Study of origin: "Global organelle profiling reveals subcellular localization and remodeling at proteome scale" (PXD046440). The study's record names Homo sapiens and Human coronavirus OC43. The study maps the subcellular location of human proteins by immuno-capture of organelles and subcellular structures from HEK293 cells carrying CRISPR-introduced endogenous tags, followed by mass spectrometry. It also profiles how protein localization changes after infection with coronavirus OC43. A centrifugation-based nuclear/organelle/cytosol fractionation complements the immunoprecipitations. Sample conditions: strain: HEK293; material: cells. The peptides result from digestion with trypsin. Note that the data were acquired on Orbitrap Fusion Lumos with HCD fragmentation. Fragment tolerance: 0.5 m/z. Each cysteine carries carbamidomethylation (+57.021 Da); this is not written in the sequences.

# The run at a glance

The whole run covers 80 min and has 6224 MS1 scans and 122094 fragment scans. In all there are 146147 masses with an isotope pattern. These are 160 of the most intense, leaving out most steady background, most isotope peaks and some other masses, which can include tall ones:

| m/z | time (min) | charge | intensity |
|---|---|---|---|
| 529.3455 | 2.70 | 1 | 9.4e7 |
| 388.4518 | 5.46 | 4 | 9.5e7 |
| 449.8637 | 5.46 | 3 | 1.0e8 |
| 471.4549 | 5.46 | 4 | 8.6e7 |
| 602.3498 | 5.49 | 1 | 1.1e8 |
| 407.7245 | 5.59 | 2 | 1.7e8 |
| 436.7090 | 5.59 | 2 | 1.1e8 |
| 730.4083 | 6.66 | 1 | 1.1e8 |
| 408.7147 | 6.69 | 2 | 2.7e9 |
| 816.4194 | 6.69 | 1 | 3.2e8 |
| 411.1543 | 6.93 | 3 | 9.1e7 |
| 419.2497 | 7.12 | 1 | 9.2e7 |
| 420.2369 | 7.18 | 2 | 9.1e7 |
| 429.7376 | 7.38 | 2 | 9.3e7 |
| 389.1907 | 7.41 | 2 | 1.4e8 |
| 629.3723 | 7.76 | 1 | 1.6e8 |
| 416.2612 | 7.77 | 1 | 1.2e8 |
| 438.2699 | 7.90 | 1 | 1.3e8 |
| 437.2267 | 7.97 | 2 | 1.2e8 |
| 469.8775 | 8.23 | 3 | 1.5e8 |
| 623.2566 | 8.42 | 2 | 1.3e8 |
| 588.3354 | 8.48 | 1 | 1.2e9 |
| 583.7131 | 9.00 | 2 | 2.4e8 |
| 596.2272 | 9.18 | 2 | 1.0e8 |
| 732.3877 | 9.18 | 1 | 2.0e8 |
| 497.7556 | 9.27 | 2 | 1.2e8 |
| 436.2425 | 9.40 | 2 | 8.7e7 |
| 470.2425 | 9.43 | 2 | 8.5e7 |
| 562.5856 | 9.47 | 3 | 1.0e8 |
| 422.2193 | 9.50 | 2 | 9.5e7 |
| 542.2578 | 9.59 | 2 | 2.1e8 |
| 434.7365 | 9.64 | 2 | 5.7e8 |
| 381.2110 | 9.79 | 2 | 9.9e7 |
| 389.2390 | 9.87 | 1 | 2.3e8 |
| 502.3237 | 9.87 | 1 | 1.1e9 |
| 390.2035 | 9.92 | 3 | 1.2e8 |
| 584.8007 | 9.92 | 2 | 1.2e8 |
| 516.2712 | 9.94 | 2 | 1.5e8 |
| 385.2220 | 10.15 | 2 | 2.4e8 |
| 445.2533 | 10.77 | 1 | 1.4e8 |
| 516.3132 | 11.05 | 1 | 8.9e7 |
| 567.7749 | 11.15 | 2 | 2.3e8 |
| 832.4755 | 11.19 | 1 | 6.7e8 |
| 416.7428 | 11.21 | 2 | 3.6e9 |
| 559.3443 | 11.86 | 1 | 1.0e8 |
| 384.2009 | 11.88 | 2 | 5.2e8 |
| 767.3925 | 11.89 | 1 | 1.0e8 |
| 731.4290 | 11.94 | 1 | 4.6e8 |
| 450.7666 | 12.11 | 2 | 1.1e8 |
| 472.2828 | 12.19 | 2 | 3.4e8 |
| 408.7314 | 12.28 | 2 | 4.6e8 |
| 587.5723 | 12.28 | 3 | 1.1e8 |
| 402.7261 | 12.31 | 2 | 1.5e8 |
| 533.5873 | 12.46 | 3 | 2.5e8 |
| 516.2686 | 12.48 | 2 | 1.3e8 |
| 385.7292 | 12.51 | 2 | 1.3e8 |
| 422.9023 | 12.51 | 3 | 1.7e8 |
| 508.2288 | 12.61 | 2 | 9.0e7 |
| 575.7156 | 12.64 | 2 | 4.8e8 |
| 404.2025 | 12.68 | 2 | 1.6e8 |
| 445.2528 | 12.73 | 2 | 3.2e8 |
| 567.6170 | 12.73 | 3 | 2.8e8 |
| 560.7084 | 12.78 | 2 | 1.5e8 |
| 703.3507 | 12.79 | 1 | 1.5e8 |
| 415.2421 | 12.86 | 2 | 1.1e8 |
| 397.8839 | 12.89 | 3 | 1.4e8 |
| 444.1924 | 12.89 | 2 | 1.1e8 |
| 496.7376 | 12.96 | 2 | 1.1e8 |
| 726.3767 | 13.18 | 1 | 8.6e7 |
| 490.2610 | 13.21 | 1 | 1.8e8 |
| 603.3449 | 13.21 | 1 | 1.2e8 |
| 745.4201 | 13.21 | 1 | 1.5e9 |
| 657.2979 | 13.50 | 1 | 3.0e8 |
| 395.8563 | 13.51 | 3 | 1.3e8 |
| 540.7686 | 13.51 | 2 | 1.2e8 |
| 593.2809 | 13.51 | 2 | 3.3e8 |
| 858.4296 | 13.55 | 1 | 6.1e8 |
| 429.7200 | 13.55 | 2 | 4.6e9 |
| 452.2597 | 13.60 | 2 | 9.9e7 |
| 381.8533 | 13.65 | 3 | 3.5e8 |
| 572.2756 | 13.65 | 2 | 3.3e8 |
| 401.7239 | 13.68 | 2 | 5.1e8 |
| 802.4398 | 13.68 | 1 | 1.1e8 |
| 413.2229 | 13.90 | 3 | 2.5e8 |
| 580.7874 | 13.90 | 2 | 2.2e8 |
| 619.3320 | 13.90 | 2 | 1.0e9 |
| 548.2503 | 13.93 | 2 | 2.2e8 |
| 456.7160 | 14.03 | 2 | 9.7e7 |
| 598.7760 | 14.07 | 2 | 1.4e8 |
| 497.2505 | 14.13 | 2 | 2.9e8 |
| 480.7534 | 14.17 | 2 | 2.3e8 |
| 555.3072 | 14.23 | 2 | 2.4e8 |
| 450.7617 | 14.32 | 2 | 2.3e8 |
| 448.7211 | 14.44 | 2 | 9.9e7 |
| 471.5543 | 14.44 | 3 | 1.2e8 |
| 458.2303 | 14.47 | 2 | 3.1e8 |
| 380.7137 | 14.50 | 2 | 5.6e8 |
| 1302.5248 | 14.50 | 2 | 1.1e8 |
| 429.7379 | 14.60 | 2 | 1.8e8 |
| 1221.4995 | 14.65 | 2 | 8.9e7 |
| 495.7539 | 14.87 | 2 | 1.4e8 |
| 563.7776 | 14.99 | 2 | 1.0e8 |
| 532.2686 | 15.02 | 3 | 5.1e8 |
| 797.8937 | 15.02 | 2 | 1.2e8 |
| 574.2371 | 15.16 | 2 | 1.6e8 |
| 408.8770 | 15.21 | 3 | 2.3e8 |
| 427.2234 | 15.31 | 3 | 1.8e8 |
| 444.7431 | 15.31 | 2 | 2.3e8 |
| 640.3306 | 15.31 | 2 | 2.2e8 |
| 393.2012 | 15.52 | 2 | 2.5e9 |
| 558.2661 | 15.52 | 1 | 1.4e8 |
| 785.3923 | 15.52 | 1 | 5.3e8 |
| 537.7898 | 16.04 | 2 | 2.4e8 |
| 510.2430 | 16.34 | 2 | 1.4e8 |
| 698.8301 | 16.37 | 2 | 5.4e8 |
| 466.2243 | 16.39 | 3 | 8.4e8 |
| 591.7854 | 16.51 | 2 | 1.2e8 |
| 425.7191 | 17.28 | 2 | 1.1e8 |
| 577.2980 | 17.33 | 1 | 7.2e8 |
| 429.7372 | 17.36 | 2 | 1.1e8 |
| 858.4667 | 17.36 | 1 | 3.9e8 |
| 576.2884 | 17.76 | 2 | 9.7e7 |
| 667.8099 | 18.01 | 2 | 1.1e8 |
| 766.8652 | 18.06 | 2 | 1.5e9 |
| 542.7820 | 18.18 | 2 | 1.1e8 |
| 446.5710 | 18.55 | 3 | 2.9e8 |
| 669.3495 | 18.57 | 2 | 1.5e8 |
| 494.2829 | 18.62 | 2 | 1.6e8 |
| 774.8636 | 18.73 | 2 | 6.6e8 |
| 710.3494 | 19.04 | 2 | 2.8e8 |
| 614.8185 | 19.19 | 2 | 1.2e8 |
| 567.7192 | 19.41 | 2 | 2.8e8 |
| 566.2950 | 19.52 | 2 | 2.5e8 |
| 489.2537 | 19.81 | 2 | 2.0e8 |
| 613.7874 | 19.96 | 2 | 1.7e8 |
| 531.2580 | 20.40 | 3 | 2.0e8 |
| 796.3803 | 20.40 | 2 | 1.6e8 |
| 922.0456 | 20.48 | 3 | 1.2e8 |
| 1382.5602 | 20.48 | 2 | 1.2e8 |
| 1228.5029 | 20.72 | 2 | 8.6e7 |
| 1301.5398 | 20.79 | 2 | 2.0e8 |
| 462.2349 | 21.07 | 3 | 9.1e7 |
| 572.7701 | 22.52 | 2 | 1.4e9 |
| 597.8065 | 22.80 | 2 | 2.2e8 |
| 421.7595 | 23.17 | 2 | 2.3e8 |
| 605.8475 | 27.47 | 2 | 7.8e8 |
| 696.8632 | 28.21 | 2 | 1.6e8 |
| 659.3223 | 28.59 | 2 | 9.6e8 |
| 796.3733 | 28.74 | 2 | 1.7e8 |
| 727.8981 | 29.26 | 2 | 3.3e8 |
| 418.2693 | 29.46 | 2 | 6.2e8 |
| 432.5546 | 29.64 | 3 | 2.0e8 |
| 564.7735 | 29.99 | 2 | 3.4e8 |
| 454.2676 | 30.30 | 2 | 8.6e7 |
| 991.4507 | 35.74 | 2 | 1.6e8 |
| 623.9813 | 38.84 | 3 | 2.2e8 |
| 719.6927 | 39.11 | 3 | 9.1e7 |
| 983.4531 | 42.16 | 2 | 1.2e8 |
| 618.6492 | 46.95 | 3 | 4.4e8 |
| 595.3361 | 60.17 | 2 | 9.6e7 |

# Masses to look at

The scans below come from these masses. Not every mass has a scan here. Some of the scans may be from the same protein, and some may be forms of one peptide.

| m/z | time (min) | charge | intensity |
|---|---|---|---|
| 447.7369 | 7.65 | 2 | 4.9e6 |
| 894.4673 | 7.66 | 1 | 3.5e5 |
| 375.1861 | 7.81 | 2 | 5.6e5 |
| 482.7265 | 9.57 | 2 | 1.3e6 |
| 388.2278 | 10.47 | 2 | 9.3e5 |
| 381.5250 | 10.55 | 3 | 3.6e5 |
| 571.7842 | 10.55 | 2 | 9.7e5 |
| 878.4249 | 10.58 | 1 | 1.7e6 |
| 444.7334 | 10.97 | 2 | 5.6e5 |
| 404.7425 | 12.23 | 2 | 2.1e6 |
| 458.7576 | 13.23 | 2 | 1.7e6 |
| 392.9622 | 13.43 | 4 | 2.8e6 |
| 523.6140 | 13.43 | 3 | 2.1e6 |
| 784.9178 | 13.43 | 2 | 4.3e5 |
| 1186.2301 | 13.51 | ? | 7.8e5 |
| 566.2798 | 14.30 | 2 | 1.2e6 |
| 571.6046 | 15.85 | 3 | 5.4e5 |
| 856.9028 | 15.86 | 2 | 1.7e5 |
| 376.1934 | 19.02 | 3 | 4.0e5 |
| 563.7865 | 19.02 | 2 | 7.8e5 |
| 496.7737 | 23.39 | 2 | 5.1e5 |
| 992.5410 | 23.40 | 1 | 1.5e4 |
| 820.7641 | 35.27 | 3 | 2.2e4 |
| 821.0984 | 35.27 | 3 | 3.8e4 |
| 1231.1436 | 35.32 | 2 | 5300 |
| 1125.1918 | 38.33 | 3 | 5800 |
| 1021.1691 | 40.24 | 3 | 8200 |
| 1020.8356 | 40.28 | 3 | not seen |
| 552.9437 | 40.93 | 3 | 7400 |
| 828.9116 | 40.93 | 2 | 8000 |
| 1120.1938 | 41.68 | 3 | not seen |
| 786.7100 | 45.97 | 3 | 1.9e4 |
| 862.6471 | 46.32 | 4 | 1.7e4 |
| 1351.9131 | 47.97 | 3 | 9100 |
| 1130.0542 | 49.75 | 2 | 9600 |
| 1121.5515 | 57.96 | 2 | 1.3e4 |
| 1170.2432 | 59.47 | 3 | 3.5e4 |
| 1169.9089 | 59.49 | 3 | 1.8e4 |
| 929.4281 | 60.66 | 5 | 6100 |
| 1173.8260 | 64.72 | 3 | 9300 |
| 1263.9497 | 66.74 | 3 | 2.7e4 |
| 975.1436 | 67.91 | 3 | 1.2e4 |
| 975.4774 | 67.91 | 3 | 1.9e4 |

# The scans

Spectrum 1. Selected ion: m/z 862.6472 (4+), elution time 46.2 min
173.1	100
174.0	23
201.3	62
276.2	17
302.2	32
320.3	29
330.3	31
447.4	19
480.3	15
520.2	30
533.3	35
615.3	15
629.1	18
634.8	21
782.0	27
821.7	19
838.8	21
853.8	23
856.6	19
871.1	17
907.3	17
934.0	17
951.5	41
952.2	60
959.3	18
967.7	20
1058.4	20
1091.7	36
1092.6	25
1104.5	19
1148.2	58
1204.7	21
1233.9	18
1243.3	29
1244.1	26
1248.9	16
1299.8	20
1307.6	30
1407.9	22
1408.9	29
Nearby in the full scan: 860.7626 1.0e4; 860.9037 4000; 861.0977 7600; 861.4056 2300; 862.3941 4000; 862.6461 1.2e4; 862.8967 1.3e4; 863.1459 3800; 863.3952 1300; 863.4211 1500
Fragment matches: 533.3 -> y4, 1104.5 -> y9, 838.8 -> y14 2+, 951.5 -> y16 2+ +PE, 634.8 -> y16 3+, 959.3 -> b8, 480.3 -> b8 2+, 1058.4 -> b9 +V, 856.6 -> b22 3+, 1091.7 -> b28 3+
Candidate peptides:
#1 VSNTQYHEVMNLEPENTLDQHSFSLPTCR picked at isotope +1	70%
#2 VSNTQYHEVMNLEPENTLDQ[Deamidated]HSFSLPTCR	15%
The extra dalton could be deamidation or an isotope peak.

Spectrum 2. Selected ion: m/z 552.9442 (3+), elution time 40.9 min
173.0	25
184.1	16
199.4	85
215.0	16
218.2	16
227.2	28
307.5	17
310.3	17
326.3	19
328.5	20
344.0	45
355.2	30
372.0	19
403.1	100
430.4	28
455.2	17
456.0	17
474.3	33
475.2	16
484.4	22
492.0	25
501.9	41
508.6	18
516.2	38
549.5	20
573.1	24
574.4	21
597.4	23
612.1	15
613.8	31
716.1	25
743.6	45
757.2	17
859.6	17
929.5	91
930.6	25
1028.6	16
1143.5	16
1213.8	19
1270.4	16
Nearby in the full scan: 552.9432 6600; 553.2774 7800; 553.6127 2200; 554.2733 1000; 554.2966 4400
Fragment matches: 218.2 -> y2 +AK, 355.2 -> y3 +H, 573.1 -> y5 +AF, 743.6 -> y7 +GL, 929.5 -> y9 +AD, 1028.6 -> y10 +V, 1143.5 -> y11 +D, 716.1 -> y14 2+ +GDD, 227.2 -> b2 +LL, 484.4 -> y4-H2O, 199.4 -> a2, 930.6 -> y9 isotope
Candidate peptides:
#1 LLGDDDVADGLAFHAK	99%

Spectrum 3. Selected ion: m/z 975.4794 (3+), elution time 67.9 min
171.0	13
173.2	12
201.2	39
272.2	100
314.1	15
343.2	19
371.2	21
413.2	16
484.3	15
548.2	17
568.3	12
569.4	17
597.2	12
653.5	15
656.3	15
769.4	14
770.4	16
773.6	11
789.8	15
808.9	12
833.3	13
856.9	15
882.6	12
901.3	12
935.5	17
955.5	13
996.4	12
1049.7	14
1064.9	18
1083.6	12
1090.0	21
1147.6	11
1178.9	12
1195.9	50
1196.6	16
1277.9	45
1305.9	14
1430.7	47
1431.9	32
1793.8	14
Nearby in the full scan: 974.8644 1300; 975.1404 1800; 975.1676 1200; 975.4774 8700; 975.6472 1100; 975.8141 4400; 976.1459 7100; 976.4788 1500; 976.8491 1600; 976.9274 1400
Fragment matches: 569.4 -> y4, 656.3 -> y5 +S, 769.4 -> y6 +L, 955.5 -> y7 +W, 1083.6 -> y8 +Q, 1430.7 -> y11 +PIH, 773.6 -> y12 2+ +D, 1793.8 -> y14 +TF, 1090.0 -> y18 2+, 1147.6 -> y19 2+ +D, 1195.9 -> y20 2+ +P, 201.2 -> b2 +AE, 272.2 -> b3 +A, 371.2 -> b4 +V, 173.2 -> a2, 343.2 -> a4
Candidate peptides:
#1 AEAVYPDTVALTFDPIHQWLSCVYK picked at isotope +1	60%

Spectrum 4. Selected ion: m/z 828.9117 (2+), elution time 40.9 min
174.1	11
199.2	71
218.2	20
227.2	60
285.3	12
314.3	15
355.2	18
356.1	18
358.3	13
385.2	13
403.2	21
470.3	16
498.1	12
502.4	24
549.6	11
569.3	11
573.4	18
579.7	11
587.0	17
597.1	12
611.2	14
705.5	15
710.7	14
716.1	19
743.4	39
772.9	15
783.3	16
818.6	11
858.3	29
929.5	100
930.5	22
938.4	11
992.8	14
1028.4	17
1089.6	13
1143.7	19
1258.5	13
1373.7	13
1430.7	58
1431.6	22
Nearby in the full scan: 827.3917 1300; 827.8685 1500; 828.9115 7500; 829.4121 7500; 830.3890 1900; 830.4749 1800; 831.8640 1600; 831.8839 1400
Same neutral mass as scan 2, at another charge and at about the same time. The peaks in common include that scan's b2, y2, y3, y5, y7, y9, y11 and y14 2+.
Fragment matches: 218.2 -> y2 +AK, 355.2 -> y3 +H, 502.4 -> y4 +F, 573.4 -> y5 +A, 743.4 -> y7 +GL, 929.5 -> y9 +AD, 1143.7 -> y11 +DV, 1258.5 -> y12 +D, 1373.7 -> y13 +D, 1430.7 -> y14 +G, 716.1 -> y14 2+, 227.2 -> b2 +LL, 611.2 -> b6-H2O, 199.2 -> a2, 930.5 -> y9 isotope, 1431.6 -> y14 isotope
Candidate peptides:
#1 LLGDDDVADGLAFHAK	99%

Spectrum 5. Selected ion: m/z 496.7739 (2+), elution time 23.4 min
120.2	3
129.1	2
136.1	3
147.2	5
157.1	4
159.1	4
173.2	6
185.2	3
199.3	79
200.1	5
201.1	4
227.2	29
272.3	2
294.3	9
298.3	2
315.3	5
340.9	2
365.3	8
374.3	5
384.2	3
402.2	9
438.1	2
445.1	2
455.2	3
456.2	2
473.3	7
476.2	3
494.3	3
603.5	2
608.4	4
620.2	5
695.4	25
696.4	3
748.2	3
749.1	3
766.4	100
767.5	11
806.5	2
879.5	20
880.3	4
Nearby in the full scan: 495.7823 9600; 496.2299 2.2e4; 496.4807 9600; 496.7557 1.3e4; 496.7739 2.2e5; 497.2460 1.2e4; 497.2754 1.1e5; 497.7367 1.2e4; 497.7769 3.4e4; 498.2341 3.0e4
Fragment matches: 147.2 -> y1 +K, 294.3 -> y2 +F, 365.3 -> y3 +A, 494.3 -> y4 +E, 608.4 -> y5 +N, 695.4 -> y6 +S, 766.4 -> y7 +A, 879.5 -> y8 +L, 227.2 -> b2 +LL, 298.3 -> b3 +A, 129.1 -> y1-H2O, 476.2 -> y4-H2O, 199.3 -> a2, 120.2 -> F immonium, 696.4 -> y6 isotope, 767.5 -> y7 isotope, 880.3 -> y8 isotope
Candidate peptides:
#1 LLASNEAFK	99%

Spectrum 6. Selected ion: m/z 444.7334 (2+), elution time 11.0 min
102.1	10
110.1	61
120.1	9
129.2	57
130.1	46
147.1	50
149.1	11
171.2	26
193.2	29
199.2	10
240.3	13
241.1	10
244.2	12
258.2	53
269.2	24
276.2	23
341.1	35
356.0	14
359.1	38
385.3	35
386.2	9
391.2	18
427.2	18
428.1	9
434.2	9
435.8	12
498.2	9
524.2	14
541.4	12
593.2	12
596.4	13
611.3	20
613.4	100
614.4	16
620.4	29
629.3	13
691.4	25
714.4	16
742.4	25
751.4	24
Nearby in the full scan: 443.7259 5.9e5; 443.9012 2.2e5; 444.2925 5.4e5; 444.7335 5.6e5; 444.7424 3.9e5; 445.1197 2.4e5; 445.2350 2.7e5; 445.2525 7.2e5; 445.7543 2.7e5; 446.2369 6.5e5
Fragment matches: -
Candidate peptides: no peptide assigned

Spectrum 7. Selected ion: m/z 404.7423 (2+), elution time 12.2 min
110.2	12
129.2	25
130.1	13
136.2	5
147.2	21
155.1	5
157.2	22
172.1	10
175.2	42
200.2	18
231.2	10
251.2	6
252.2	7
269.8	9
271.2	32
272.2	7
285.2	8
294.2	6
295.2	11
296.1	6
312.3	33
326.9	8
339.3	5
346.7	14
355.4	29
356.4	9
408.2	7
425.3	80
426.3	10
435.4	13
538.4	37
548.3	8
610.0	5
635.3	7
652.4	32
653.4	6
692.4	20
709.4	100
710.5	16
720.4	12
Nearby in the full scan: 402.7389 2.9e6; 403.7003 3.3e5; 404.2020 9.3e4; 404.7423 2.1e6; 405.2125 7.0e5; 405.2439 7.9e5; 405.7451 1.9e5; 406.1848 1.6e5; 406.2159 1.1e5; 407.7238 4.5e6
Fragment matches: 175.2 -> y1 +R, 312.3 -> y2 +H, 425.3 -> y3 +L, 538.4 -> y4 +I, 269.8 -> y4 2+, 652.4 -> y5 +N, 326.9 -> y5 2+, 709.4 -> y6 +G, 355.4 -> y6 2+, 157.2 -> b2 +VG, 271.2 -> b3 +N, 294.2 -> y2-H2O, 295.2 -> y2-NH3, 408.2 -> y3-NH3, 635.3 -> y5-NH3, 692.4 -> y6-NH3, 129.2 -> a2, 110.2 -> H immonium, 426.3 -> y3 isotope, 653.4 -> y5 isotope, 710.5 -> y6 isotope
Candidate peptides:
#1 VGNILHR	99%

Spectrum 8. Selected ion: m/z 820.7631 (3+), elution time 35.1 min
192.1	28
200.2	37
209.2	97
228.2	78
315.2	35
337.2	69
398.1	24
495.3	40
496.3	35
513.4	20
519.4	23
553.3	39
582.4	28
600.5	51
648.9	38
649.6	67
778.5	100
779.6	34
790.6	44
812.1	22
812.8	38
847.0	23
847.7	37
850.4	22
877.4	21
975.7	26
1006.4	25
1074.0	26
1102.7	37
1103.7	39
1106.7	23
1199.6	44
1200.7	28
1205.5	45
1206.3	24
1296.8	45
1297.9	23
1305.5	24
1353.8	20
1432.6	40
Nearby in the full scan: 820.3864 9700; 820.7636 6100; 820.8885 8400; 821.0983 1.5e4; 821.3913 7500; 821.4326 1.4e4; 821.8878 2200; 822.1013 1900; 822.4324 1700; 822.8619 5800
Fragment matches: 398.1 -> y4, 495.3 -> y5 +P, 582.4 -> y6 +S, 778.5 -> y8 +PV, 877.4 -> y9 +V, 1102.7 -> y11 +PQ, 1199.6 -> y12 +P, 600.5 -> y12 2+, 1296.8 -> y13 +P, 648.9 -> y13 2+, 1353.8 -> y14 +G, 847.0 -> y17 2+ +PNQ, 1074.0 -> y22 2+, 228.2 -> b2 +NL, 315.2 -> b3 +S, 513.4 -> b5 +PT, 200.2 -> a2, 779.6 -> y8 isotope, 1200.7 -> y12 isotope, 1297.9 -> y13 isotope
Candidate peptides:
#1 NLSPTPASPNQGPPPQVPVSPGPPK	99%

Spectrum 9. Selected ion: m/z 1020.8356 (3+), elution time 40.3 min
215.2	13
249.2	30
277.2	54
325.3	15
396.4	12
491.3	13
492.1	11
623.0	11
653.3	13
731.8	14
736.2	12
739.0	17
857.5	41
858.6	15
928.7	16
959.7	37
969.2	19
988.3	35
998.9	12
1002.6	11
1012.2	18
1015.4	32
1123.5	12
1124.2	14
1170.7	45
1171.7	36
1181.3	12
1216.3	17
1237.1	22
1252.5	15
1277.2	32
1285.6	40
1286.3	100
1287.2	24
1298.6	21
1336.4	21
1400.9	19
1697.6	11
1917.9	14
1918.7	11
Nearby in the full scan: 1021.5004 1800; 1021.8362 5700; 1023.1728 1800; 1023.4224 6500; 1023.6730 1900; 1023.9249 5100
Fragment matches: 857.5 -> y7, 1170.7 -> y10 +PES, 1298.6 -> y11 +Q, 1917.9 -> y17, 959.7 -> y17 2+, 1123.5 -> y20 2+ +AEQ, 1237.1 -> y23 2+ +GGL, 1285.6 -> y24 2+ +P, 1336.4 -> y25 2+ +T, 277.2 -> b2 +YI, 491.3 -> b4 +LT, 249.2 -> a2, 1171.7 -> y10 isotope
Candidate peptides:
#1 YILTPGGLAEQPGQAEHQPESPLNETQR	90%

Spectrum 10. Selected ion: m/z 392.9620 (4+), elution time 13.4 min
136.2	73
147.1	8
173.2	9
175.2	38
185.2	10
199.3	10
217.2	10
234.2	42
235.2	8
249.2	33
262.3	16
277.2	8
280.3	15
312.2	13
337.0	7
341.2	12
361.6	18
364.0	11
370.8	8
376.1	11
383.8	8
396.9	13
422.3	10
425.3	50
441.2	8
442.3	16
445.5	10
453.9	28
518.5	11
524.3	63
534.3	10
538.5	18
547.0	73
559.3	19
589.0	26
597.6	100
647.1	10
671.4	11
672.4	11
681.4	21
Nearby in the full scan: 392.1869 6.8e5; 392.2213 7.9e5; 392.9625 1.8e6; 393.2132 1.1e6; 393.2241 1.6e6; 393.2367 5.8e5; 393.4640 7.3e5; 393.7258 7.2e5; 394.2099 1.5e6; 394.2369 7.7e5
Fragment matches: 175.2 -> y1 +R, 173.2 -> y3 2+ +AV, 442.3 -> y4 +P, 396.9 -> y7 2+ +GHR, 453.9 -> y8 2+ +N, 518.5 -> y9 2+ +E, 547.0 -> y10 2+ +G, 597.6 -> y11 2+ +T, 647.1 -> y12 2+ +V, 277.2 -> b2 +YI, 376.1 -> b3 +V, 534.3 -> b5 +TG, 249.2 -> a2, 136.2 -> Y immonium
Candidate peptides:
#1 YIVTGENGHRPAVR	99%

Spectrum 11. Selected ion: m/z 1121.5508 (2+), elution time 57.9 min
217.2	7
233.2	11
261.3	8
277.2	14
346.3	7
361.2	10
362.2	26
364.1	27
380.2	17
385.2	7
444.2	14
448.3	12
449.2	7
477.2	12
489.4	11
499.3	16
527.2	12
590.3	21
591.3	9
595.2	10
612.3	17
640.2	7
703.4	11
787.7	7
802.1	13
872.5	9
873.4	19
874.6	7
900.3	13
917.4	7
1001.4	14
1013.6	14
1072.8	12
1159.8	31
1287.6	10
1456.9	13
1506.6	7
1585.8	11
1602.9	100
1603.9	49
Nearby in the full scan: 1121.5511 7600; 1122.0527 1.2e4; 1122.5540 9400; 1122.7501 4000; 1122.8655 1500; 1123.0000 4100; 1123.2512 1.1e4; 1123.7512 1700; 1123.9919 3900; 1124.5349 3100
Fragment matches: 361.2 -> y3 +VDK, 489.4 -> y4 +Q, 590.3 -> y5 +T, 703.4 -> y6 +I, 873.4 -> y8 +GL, 1001.4 -> y9 +Q, 1072.8 -> y10 +A, 1159.8 -> y11 +S, 1287.6 -> y12 +Q, 1602.9 -> y15 +PSM, 802.1 -> y15 2+, 380.2 -> b3 +YSE, 527.2 -> b4 +F, 640.2 -> b5 +L, 1585.8 -> y15-NH3, 233.2 -> b2-H2O, 362.2 -> b3-H2O, 499.3 -> a4, 612.3 -> a5, 591.3 -> y5 isotope, 1603.9 -> y15 isotope
Candidate peptides:
#1 YSEFLPSMQSAQGLITQVDK	99%

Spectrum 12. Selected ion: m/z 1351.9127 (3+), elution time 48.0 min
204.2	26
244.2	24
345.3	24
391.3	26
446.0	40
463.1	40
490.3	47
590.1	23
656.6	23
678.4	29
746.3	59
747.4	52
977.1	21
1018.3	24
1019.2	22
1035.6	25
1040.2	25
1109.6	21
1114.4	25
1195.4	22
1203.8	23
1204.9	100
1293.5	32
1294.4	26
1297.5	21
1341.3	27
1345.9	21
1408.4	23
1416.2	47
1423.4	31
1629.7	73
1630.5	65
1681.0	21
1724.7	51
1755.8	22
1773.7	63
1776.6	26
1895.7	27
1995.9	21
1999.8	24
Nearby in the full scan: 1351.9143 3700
Fragment matches: 391.3 -> y3 +MLK, 746.3 -> y6 +PEE, 1035.6 -> y8 +CE, 1293.5 -> y10 +EE, 1995.9 -> y16, 1416.2 -> y24 2+, 1629.7 -> y28 2+, 244.2 -> b2 +QD, 345.3 -> b3 +T, 1114.4 -> y29-H2O 3+, 490.3 -> b4-H2O or b9 2+, 1195.4 -> y20-H2O 2+ or y20-NH3 2+, 1203.8 -> y20 2+ or b11-H2O, 1294.4 -> y10 isotope
Candidate peptides:
#1 QDTYVSTPSEIHSLSPGEQTEDDLEEECEPEEMLK picked at isotope +2	60%
#2 QDTYVSTPSEIHSLSPGEQ[Deamidated]TEDDLEEECEPEEMLK picked at isotope +1	25%
The extra dalton could be deamidation or an isotope peak.

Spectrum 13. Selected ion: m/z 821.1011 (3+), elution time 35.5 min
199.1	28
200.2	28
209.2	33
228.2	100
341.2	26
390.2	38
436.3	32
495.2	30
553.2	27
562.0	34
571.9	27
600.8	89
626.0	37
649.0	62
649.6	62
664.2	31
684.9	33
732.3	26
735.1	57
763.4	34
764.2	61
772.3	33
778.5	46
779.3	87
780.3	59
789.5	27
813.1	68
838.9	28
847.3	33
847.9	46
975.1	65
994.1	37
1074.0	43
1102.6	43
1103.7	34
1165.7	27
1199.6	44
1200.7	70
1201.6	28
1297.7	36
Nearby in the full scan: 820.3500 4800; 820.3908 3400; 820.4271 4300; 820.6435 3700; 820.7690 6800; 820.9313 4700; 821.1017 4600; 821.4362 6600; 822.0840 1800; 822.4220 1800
Fragment matches: 341.2 -> y3 +PPK, 495.2 -> y5 +PG, 778.5 -> y8 +PVS, 1102.6 -> y11 +PQV, 1199.6 -> y12 +P, 600.8 -> y12 2+, 649.0 -> y13 2+ +P, 847.3 -> y17 2+, 1074.0 -> y22 2+, 228.2 -> b2 +NL, 732.3 -> y15-H2O 2+, 789.5 -> y16-H2O 2+, 1103.7 -> y11 isotope
Candidate peptides:
#1 NLSPTPASPNQGPPPQVPVSPGPPK picked at isotope +1	25%
#2 NLSPTPASPNQGPPPQ[Deamidated]VPVSPGPPK	25%
#3 NLSPTPASPN[Deamidated]QGPPPQVPVSPGPPK	20%
#4 NLSPTPASPNQ[Deamidated]GPPPQVPVSPGPPK	15%

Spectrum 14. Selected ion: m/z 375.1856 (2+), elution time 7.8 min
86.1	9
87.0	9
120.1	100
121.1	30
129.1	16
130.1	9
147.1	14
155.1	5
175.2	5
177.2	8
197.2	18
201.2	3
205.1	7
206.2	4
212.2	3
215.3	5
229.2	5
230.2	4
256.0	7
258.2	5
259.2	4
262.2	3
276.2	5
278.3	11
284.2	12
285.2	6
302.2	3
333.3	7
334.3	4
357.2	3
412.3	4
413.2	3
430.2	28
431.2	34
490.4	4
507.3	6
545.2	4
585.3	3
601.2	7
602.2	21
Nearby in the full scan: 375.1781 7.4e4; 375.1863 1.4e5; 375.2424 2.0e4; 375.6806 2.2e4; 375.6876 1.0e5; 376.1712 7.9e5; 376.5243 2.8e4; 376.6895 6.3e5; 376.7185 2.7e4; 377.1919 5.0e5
Fragment matches: -
Candidate peptides: unassigned

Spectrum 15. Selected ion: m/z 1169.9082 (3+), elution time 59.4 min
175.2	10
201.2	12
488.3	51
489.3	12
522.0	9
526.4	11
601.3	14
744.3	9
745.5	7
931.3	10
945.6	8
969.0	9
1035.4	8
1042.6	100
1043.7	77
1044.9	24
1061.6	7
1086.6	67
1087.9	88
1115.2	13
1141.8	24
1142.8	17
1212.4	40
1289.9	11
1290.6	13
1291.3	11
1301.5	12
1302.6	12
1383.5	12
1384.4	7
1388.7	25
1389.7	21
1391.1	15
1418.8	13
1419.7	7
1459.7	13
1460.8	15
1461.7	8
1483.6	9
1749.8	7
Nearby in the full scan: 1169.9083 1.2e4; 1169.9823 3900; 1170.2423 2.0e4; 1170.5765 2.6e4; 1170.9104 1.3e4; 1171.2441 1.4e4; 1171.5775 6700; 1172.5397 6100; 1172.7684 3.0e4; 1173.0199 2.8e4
Fragment matches: 175.2 -> y1 +R, 488.3 -> y4 +PTD, 601.3 -> y5 +L, 945.6 -> y9, 1042.6 -> y10 +P, 522.0 -> y10 2+, 1141.8 -> y11 +V, 1301.5 -> y12 +C, 1388.7 -> y13 +S, 1459.7 -> y14 +A, 1289.9 -> y24 2+, 201.2 -> b2 +AE, 744.3 -> b7, 1086.6 -> b9 +WR, 969.0 -> b17 2+, 489.3 -> y4 isotope, 1043.7 -> y10 isotope, 1142.8 -> y11 isotope, 1302.6 -> y12 isotope, 1389.7 -> y13 isotope
Candidate peptides:
#1 AEETLEAWRPPPPCLTSLASCVPASSVLPTDR	90%

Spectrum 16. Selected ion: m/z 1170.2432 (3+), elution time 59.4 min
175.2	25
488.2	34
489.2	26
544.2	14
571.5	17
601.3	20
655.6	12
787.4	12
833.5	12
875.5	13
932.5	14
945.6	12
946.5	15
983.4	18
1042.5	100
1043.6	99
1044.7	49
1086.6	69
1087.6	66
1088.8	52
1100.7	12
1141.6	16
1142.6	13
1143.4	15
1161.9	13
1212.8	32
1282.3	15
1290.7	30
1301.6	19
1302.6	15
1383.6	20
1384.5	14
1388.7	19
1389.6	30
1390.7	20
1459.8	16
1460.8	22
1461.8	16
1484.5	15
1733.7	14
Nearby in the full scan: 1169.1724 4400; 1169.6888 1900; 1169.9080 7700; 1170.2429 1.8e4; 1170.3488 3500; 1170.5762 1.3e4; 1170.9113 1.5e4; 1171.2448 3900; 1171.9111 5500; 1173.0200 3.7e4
Fragment matches: 175.2 -> y1 +R, 488.2 -> y4 +PTD, 601.3 -> y5 +L, 787.4 -> y7 +SV, 1042.5 -> y10 +PAS, 1141.6 -> y11 +V, 571.5 -> y11 2+, 1301.6 -> y12 +C, 1388.7 -> y13 +S, 1459.8 -> y14 +A, 544.2 -> b5, 1086.6 -> b9, 1282.3 -> b23 2+, 1142.6 -> y11 isotope, 1302.6 -> y12 isotope
Candidate peptides:
#1 AEETLEAWRPPPPCLTSLASCVPASSVLPTDR picked at isotope +1	35%

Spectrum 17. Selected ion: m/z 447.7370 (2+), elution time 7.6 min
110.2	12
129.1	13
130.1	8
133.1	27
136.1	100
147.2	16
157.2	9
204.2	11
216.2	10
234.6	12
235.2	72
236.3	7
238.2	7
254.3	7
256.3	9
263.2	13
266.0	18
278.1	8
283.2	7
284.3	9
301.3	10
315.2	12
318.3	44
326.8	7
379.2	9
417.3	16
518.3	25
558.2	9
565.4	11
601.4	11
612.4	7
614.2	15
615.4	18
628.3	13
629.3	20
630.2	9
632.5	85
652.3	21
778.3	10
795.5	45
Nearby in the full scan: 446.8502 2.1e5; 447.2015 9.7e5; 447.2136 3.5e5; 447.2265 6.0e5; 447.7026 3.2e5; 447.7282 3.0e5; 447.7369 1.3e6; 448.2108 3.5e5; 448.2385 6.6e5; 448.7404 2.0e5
Fragment matches: 147.2 -> y1 +K, 204.2 -> y2 +G, 318.3 -> y3 +N, 417.3 -> y4 +V, 518.3 -> y5 +T, 632.5 -> y6 +N, 795.5 -> y7 +Y, 263.2 -> b2 +VY, 129.1 -> y1-H2O, 301.3 -> y3-NH3, 615.4 -> y6-NH3, 235.2 -> a2, 136.1 -> Y immonium
Candidate peptides:
#1 VYNTVNGK	99%

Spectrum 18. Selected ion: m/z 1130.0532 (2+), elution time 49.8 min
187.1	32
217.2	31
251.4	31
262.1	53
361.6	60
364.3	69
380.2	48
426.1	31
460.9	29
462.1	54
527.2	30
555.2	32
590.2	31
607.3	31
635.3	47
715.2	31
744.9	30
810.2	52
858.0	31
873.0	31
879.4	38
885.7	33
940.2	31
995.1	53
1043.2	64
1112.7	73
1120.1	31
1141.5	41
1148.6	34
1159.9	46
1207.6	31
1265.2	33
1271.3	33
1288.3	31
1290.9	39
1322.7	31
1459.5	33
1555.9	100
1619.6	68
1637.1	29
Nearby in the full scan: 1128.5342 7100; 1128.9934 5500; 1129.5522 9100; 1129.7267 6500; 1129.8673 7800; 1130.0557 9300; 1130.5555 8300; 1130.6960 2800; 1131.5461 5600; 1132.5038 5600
Fragment matches: 361.6 -> y3 +VDK, 1159.9 -> y11, 810.2 -> y15 2+, 940.2 -> y17 2+ +FL, 251.4 -> b2 +YS, 380.2 -> b3 +E, 527.2 -> b4 +F, 1555.9 -> b14
Candidate peptides:
#1 YSEFLPSM[Oxidation]QSAQGLITQVDK picked at isotope +1	65%
#2 YSEFLPSM[Oxidation]Q[Deamidated]SAQGLITQVDK	25%
#3 YSEFLPSM[Oxidation]QSAQ[Deamidated]GLITQVDK	10%
The extra dalton could be deamidation or an isotope peak.

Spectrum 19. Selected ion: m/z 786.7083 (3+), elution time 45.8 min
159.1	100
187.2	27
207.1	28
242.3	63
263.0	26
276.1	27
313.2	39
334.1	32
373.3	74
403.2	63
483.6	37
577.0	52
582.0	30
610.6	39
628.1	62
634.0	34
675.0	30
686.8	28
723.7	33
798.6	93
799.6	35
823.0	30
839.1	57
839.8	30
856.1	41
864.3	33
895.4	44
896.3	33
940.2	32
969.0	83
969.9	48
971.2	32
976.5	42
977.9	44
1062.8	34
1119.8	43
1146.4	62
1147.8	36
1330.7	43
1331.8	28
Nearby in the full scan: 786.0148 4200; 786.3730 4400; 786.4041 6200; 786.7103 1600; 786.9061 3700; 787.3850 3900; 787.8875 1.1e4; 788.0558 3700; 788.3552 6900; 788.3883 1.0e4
Fragment matches: 276.1 -> y2 +EK, 373.3 -> y3 +P, 187.2 -> y3 2+, 723.7 -> y13 2+, 839.1 -> y15 2+ +DD, 895.4 -> y16 2+ +I, 969.0 -> y17 2+ +F, 403.2 -> b3-H2O, 207.1 -> a2, 159.1 -> W immonium
Candidate peptides:
#1 FSWFIDDVEVHTAQTHAPEK picked at isotope +1	55%

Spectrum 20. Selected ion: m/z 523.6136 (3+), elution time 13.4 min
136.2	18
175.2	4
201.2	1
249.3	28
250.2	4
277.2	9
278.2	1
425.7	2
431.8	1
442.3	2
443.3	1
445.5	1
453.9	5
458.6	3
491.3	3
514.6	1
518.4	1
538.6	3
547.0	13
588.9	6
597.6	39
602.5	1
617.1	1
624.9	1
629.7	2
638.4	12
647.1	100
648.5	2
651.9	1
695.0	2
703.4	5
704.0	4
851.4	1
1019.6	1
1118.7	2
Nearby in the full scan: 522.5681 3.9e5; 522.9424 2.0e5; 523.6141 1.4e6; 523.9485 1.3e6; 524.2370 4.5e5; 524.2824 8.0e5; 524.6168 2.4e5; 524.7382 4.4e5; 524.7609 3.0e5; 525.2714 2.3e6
The same neutral mass as scan 10, at another charge and at about the same time. Recurring here: scan 10's b2, y1, y4, y8 2+, y10 2+, y11 2+ and y12 2+.
Fragment matches: 175.2 -> y1 +R, 442.3 -> y4 +PAV, 453.9 -> y8 2+, 547.0 -> y10 2+ +GE, 597.6 -> y11 2+ +T, 647.1 -> y12 2+ +V, 703.4 -> y13 2+ +I, 277.2 -> b2 +YI, 249.3 -> a2, 136.2 -> Y immonium
Candidate peptides:
#1 YIVTGENGHRPAVR	99%

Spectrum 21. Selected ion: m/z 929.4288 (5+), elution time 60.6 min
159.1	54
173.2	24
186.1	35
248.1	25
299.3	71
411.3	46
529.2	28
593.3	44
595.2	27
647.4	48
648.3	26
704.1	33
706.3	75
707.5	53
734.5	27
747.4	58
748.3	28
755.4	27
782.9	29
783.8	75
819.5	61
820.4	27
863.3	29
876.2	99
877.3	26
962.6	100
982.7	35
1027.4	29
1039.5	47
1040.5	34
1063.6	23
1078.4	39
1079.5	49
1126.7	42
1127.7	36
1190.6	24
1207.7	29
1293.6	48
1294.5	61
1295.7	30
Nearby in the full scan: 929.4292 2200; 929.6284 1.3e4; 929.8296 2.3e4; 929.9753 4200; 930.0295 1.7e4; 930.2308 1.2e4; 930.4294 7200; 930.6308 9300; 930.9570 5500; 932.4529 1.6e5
Fragment matches: -
Candidate peptides: no reliable match

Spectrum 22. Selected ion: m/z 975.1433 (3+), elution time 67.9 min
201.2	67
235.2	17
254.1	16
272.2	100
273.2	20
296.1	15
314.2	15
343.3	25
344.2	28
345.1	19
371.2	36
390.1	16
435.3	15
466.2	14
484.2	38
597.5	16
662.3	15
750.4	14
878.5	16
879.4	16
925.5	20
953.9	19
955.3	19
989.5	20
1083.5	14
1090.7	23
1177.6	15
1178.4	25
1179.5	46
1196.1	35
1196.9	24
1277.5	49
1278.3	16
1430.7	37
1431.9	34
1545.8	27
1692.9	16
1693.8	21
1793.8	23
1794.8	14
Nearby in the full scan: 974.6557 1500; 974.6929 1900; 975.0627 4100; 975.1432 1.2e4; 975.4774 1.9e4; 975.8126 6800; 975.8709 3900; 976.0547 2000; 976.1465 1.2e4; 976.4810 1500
Fragment matches: 955.3 -> y7, 1083.5 -> y8 +Q, 1430.7 -> y11 +PIH, 1545.8 -> y12 +D, 1692.9 -> y13 +F, 1793.8 -> y14 +T, 953.9 -> y15 2+ +L, 1196.1 -> y20 2+, 1277.5 -> y21 2+ +Y, 201.2 -> b2 +AE, 272.2 -> b3 +A, 371.2 -> b4 +V, 1178.4 -> b21 2+, 254.1 -> b3-H2O, 989.5 -> y16 2+ or a10, 1431.9 -> y11 isotope, 1794.8 -> y14 isotope
Candidate peptides:
#1 AEAVYPDTVALTFDPIHQWLSCVYK	99%

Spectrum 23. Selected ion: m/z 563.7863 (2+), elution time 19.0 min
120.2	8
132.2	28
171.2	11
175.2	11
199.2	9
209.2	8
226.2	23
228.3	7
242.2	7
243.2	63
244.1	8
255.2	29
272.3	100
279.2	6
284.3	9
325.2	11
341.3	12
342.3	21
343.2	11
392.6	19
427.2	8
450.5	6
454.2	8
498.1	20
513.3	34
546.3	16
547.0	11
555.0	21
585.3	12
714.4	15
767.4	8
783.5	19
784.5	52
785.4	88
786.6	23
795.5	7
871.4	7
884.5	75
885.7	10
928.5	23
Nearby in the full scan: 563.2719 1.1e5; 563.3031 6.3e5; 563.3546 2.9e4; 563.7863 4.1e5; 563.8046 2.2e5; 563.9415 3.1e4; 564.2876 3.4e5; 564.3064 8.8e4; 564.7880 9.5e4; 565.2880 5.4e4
Fragment matches: 284.3 -> y2 +HK, 341.3 -> y3 +G, 454.2 -> y4 +L, 585.3 -> y5 +M, 714.4 -> y6 +E, 785.4 -> y7 +A, 884.5 -> y8 +V, 243.2 -> b2 +NQ, 342.3 -> b3 +V, 767.4 -> y7-H2O, 226.2 -> b2-NH3, 325.2 -> b3-NH3, 555.0 -> parent-H2O 2+, 786.6 -> y7 isotope, 885.7 -> y8 isotope
Candidate peptides:
#1 NQVAEMLGHK	99%

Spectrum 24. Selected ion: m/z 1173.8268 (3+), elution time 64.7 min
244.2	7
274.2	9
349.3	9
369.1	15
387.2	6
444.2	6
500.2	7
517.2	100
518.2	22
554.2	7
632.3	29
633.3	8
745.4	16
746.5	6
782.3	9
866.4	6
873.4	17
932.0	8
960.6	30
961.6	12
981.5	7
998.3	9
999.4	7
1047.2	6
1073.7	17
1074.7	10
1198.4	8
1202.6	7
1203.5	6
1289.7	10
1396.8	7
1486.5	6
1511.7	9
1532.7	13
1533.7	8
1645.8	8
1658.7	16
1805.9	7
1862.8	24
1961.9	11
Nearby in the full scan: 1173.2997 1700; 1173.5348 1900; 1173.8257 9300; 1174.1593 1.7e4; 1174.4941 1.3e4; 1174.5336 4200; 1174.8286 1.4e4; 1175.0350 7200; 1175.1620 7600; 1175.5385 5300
Fragment matches: 349.3 -> y3 +SSR, 517.2 -> y5 +PA, 632.3 -> y6 +D, 745.4 -> y7 +L, 873.4 -> y8 +Q, 960.6 -> y9 +S, 1073.7 -> y10 +L, 1202.6 -> y11 +E, 1289.7 -> y12 +S, 1532.7 -> y14 +DQ, 1645.8 -> y15 +L, 554.2 -> b5, 782.3 -> b7 +LD, 998.3 -> b9 +TD, 1198.4 -> b11 +AE, 244.2 -> y2-H2O, 500.2 -> y5-NH3, 866.4 -> b8-NH3, 518.2 -> y5 isotope, 633.3 -> y6 isotope, 746.5 -> y7 isotope, 961.6 -> y9 isotope, 999.4 -> b9 isotope, 1074.7 -> y10 isotope, 1203.5 -> y11 isotope, 1533.7 -> y14 isotope
Candidate peptides:
#1 S[Phospho]PSSDLDTDAEGDDFELLDQSELSQLDPASSR	60%
#2 SPS[Phospho]SDLDTDAEGDDFELLDQSELSQLDPASSR	15%
#3 SPSS[Phospho]DLDTDAEGDDFELLDQSELSQLDPASSR	10%
The fragments leave the site open.

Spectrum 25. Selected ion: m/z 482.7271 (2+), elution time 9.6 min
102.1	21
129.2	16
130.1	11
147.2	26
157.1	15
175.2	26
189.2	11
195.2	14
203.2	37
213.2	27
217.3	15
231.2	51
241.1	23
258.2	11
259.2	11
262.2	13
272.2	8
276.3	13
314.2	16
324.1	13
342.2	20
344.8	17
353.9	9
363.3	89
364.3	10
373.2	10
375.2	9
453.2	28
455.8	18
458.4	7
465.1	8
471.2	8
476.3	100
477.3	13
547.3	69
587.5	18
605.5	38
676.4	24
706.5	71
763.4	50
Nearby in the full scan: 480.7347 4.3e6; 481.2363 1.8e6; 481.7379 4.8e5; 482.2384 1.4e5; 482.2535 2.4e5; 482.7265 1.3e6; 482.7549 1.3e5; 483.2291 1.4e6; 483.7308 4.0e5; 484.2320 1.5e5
Fragment matches: 147.2 -> y1 +K, 276.3 -> y2 +E, 363.3 -> y3 +S, 476.3 -> y4 +L, 605.5 -> y5 +E, 706.5 -> y6 +T, 353.9 -> y6 2+, 129.2 -> y1-H2O, 258.2 -> y2-H2O, 458.4 -> y4-H2O, 241.1 -> b2-H2O, 342.2 -> b3-H2O, 471.2 -> b4-H2O, 102.1 -> a1, 231.2 -> a2, 364.3 -> y3 isotope, 477.3 -> y4 isotope
Candidate peptides:
#1 EETELSEK	99%

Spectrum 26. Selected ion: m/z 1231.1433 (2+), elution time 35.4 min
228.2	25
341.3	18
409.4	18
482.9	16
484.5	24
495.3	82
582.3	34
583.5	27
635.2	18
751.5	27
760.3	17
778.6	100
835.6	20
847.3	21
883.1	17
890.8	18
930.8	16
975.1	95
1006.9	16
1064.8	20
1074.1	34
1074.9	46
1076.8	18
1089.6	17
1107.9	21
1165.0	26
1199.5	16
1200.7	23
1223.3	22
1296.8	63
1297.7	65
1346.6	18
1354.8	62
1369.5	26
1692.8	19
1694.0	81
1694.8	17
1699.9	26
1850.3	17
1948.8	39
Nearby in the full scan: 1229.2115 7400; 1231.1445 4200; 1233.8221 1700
Against scan 8, this peptide measures about 1.00 Da heavier. The peaks in common include that scan's b2, y5, y6, y8 and y22 2+.
Fragment matches: 341.3 -> y3 +PPK, 495.3 -> y5 +PG, 582.3 -> y6 +S, 778.6 -> y8 +PV, 1200.7 -> y12, 1297.7 -> y13 +P, 1354.8 -> y14 +G, 1694.0 -> y17 +PNQ, 890.8 -> y18 2+ +S, 1948.8 -> y20 +PA, 975.1 -> y20 2+, 1074.1 -> y22 2+ +PT, 228.2 -> b2 +NL, 751.5 -> b8-NH3, 1089.6 -> b11-H2O, 847.3 -> b9-H2O or y17 2+, 1694.8 -> y17 isotope
Candidate peptides:
#1 NLSPTPASPNQGPPPQ[Deamidated]VPVSPGPPK	85%

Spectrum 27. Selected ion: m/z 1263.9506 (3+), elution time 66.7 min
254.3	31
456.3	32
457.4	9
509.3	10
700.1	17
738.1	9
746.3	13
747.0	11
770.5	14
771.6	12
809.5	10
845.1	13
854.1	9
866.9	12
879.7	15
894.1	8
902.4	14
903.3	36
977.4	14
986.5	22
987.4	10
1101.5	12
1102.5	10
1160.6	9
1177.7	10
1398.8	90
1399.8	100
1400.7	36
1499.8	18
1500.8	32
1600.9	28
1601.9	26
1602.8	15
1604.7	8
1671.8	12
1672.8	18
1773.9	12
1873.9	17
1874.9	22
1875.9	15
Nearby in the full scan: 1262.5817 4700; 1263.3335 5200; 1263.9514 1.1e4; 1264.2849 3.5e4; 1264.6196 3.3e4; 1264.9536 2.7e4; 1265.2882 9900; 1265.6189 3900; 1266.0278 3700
Fragment matches: 456.3 -> y4, 770.5 -> y7 +GQE, 986.5 -> y9 +SE, 1101.5 -> y10 +D, 1398.8 -> y13 +PSL, 700.1 -> y13 2+, 1499.8 -> y14 +T, 1600.9 -> y15 +T, 1671.8 -> y16 +A, 1873.9 -> y18 +TT, 254.3 -> b2 +RP, 977.4 -> b9, 1177.7 -> b11 +SL, 746.3 -> b14 2+ +GQE, 1604.7 -> b15 +L, 866.9 -> b16 2+ +Q, 902.4 -> b17 2+ +A, 509.3 -> b5-H3PO4, 1160.6 -> b11-NH3, 457.4 -> y4 isotope, 987.4 -> y9 isotope, 1102.5 -> y10 isotope, 1601.9 -> y15 isotope, 1874.9 -> y18 isotope
Candidate peptides:
#1 RPSS[Phospho]VGELASLGQELQAITTATTPSLDSEGQEPALR	45%
#2 RPS[Phospho]SVGELASLGQELQAITTATTPSLDSEGQEPALR	45%
The fragments leave the site open.

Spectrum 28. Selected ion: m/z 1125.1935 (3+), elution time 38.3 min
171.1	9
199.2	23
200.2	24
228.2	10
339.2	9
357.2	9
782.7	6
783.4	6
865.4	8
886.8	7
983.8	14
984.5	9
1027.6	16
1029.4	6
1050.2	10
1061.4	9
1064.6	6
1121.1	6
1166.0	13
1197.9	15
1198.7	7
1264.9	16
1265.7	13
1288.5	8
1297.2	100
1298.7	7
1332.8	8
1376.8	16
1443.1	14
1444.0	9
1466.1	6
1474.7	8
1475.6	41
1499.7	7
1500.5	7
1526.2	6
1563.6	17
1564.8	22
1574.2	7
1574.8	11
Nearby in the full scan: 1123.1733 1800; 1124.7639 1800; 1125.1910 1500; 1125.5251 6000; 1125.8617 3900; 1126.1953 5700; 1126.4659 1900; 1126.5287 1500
Fragment matches: 1563.6 -> y14, 886.8 -> y16 2+ +HA, 1197.9 -> y23 2+, 1474.7 -> y29 2+, 983.8 -> y29 3+, 1574.2 -> y31 2+ +PT, 228.2 -> b2 +NL, 1564.8 -> y31-H2O 2+, 200.2 -> a2
Candidate peptides:
#1 NLPTPTSAPTPGLAQGVHAPSTCSYM[Oxidation]EATASSR	60%

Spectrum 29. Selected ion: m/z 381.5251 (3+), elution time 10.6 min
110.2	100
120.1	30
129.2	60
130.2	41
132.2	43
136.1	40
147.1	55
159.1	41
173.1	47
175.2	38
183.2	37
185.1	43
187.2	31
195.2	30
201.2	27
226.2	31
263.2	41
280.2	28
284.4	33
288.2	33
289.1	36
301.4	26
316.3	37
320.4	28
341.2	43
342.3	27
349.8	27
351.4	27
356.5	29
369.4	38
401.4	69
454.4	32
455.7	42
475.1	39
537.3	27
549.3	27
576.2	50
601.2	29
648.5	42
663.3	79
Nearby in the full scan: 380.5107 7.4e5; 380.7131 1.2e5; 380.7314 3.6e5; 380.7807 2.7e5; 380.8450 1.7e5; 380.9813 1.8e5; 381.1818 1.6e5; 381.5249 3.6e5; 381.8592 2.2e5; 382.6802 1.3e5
Against scan 23, the neutral mass is about 16.00 Da heavier. The peaks in common include that scan's y2, y3 and y4. Moved by the same mass: scan 23's y5 to 601.2.
Fragment matches: 147.1 -> y1 +K, 284.4 -> y2 +H, 341.2 -> y3 +G, 454.4 -> y4 +L, 601.2 -> y5 +M[Oxidation], 301.4 -> y5 2+, 201.2 -> y5 3+, 401.4 -> y7 2+ +AE, 129.2 -> y1-H2O, 110.2 -> H immonium
Candidate peptides:
#1 NQVAEM[Oxidation]LGHK	99%

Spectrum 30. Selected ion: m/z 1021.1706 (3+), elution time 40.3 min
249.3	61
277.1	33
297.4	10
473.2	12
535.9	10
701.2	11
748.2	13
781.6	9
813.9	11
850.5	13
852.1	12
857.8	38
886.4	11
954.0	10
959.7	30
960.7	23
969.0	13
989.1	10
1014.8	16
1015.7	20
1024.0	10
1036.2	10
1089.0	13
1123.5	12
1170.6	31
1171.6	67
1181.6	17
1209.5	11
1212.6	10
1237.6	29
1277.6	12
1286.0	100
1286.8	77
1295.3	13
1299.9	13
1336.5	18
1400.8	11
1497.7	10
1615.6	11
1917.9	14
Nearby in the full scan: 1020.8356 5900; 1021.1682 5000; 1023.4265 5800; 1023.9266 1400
Fragment matches: 1170.6 -> y10, 1917.9 -> y17, 959.7 -> y17 2+, 1123.5 -> y20 2+ +AEQ, 1237.6 -> y23 2+ +GGL, 1286.0 -> y24 2+ +P, 1336.5 -> y25 2+ +T, 277.1 -> b2 +YI, 886.4 -> b9, 1015.7 -> b10 +E, 249.3 -> a2, 473.2 -> b4-H2O or y8 2+, 857.8 -> y24 3+ or y7
Candidate peptides:
#1 YILTPGGLAEQPGQAEHQPESPLNETQR picked at isotope +1	65%
#2 YILTPGGLAEQ[Deamidated]PGQAEHQPESPLNETQR	10%
#3 YILTPGGLAEQPGQAEHQ[Deamidated]PESPLNETQR	5%

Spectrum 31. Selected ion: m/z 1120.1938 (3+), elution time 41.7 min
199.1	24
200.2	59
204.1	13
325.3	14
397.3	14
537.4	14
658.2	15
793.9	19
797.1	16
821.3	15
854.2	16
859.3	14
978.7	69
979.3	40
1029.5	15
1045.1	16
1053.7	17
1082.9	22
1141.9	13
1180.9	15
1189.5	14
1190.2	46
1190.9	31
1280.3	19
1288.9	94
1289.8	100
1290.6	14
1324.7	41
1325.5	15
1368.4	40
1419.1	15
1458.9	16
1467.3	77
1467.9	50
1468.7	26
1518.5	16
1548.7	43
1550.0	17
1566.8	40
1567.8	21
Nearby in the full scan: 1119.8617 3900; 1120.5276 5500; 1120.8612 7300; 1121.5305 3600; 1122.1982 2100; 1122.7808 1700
Fragment matches: -
Candidate peptides: not identified

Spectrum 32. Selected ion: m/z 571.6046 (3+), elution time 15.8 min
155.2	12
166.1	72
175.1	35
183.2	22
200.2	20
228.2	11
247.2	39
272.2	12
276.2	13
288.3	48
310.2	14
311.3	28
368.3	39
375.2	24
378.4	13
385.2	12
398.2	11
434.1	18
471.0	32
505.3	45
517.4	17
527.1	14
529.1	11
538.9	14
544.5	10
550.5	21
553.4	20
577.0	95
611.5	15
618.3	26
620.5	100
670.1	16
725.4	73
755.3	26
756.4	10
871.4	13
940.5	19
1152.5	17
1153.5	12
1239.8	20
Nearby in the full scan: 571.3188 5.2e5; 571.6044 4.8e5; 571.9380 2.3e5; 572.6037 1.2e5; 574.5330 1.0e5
Fragment matches: 175.1 -> y1 +R, 434.1 -> y4 +SGD, 505.3 -> y5 +A, 618.3 -> y6 +L, 378.4 -> y7 2+ +H, 940.5 -> y9 +GQ, 471.0 -> y9 2+, 1152.5 -> y11 +PD, 577.0 -> y11 2+, 385.2 -> y11 3+, 1239.8 -> y12 +S, 620.5 -> y12 2+, 670.1 -> y13 2+ +V, 538.9 -> y15 3+ +M[Oxidation]Q, 247.2 -> b2 +VM[Oxidation], 375.2 -> b3 +Q, 272.2 -> y2-H2O, 611.5 -> y12-H2O 2+, 755.3 -> y7 or b7-H2O, 1153.5 -> y11 isotope
Candidate peptides:
#1 VM[Oxidation]QVSPDGQHLASGDR	99%

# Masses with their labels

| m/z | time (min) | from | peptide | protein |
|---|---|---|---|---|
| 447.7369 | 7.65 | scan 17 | VYNTVNGK | WDR62 |
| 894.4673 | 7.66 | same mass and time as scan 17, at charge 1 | VYNTVNGK | WDR62 |
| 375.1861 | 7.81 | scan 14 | unknown | - |
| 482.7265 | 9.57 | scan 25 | EETELSEK | MSL1 |
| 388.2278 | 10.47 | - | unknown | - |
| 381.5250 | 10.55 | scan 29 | NQVAEM[Oxidation]LGHK | WDR62 |
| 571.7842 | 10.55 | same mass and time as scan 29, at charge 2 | NQVAEM[Oxidation]LGHK | WDR62 |
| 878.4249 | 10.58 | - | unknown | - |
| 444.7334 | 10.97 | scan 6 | unknown | - |
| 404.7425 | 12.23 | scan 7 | VGNILHR | WDR62 |
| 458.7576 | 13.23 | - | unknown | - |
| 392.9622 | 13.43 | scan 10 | YIVTGENGHRPAVR | WDR62 |
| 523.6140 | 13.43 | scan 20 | YIVTGENGHRPAVR | WDR62 |
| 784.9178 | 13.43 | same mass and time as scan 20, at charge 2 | YIVTGENGHRPAVR | WDR62 |
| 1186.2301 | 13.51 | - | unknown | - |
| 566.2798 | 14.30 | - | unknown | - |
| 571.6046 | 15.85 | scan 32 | VM[Oxidation]QVSPDGQHLASGDR | WDR62 |
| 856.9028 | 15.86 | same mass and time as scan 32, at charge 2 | VM[Oxidation]QVSPDGQHLASGDR | WDR62 |
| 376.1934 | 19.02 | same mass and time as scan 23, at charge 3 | NQVAEMLGHK | WDR62 |
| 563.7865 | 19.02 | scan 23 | NQVAEMLGHK | WDR62 |
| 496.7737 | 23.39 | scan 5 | LLASNEAFK | BCAP31 |
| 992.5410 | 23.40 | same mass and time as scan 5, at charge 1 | LLASNEAFK | BCAP31 |
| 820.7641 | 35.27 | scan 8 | NLSPTPASPNQGPPPQVPVSPGPPK | LNPK |
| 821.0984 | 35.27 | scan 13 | NLSPTPASPNQGPPPQVPVSPGPPK picked at isotope +1 (only a guess) | LNPK, if the peptide is right |
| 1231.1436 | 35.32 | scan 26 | NLSPTPASPNQGPPPQ[Deamidated]VPVSPGPPK | LNPK |
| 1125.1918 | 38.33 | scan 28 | NLPTPTSAPTPGLAQGVHAPSTCSYM[Oxidation]EATASSR (uncertain) | WDR62, if the peptide is right |
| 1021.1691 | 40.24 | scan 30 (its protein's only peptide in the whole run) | YILTPGGLAEQPGQAEHQPESPLNETQR picked at isotope +1 (modification uncertain) | TYRO3 (rests on one peptide) |
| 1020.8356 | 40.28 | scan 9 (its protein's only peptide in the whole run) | YILTPGGLAEQPGQAEHQPESPLNETQR | TYRO3 (rests on one peptide) |
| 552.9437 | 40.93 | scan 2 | LLGDDDVADGLAFHAK | WDR62 |
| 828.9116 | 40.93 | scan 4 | LLGDDDVADGLAFHAK | WDR62 |
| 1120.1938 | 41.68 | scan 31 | unknown | - |
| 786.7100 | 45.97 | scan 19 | FSWFIDDVEVHTAQTHAPEK picked at isotope +1 (uncertain) | - |
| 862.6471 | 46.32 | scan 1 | VSNTQYHEVMNLEPENTLDQHSFSLPTCR picked at isotope +1 (uncertain) | ZW10, if the peptide is right |
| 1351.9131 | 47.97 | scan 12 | QDTYVSTPSEIHSLSPGEQTEDDLEEECEPEEMLK picked at isotope +2 (uncertain) | WDR62 |
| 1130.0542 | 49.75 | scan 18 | YSEFLPSM[Oxidation]QSAQGLITQVDK picked at isotope +1 (uncertain) | ZW10 |
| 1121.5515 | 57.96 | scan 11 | YSEFLPSMQSAQGLITQVDK | ZW10 |
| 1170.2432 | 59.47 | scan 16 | AEETLEAWRPPPPCLTSLASCVPASSVLPTDR picked at isotope +1 (only a guess) | WDR62, if the peptide is right |
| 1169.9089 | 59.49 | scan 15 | AEETLEAWRPPPPCLTSLASCVPASSVLPTDR | WDR62 |
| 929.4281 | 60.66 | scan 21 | unknown | - |
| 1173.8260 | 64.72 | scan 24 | S[Phospho]PSSDLDTDAEGDDFELLDQSELSQLDPASSR (site uncertain) | RETREG3 |
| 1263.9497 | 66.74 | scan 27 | RPSS[Phospho]VGELASLGQELQAITTATTPSLDSEGQEPALR (site uncertain) | WDR62 |
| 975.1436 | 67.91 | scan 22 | AEAVYPDTVALTFDPIHQWLSCVYK | WDR62 |
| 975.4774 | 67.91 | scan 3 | AEAVYPDTVALTFDPIHQWLSCVYK picked at isotope +1 (uncertain) | WDR62, if the peptide is right |

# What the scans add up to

- Scans 2, 4, 7, 10, 12, 15, 17, 20, 22, 23, 27, 29 and 32: 10 peptides of WD repeat-containing protein 62 (WDR62, O43379). These scans cover residues 125-138, 146-155, 355-379, 497-512, 654-661, 779-813, 840-855, 1156-1187, 1246-1281 and 1412-1418 of its 1518 residues. Scans 3, 16 and 28 may belong here too.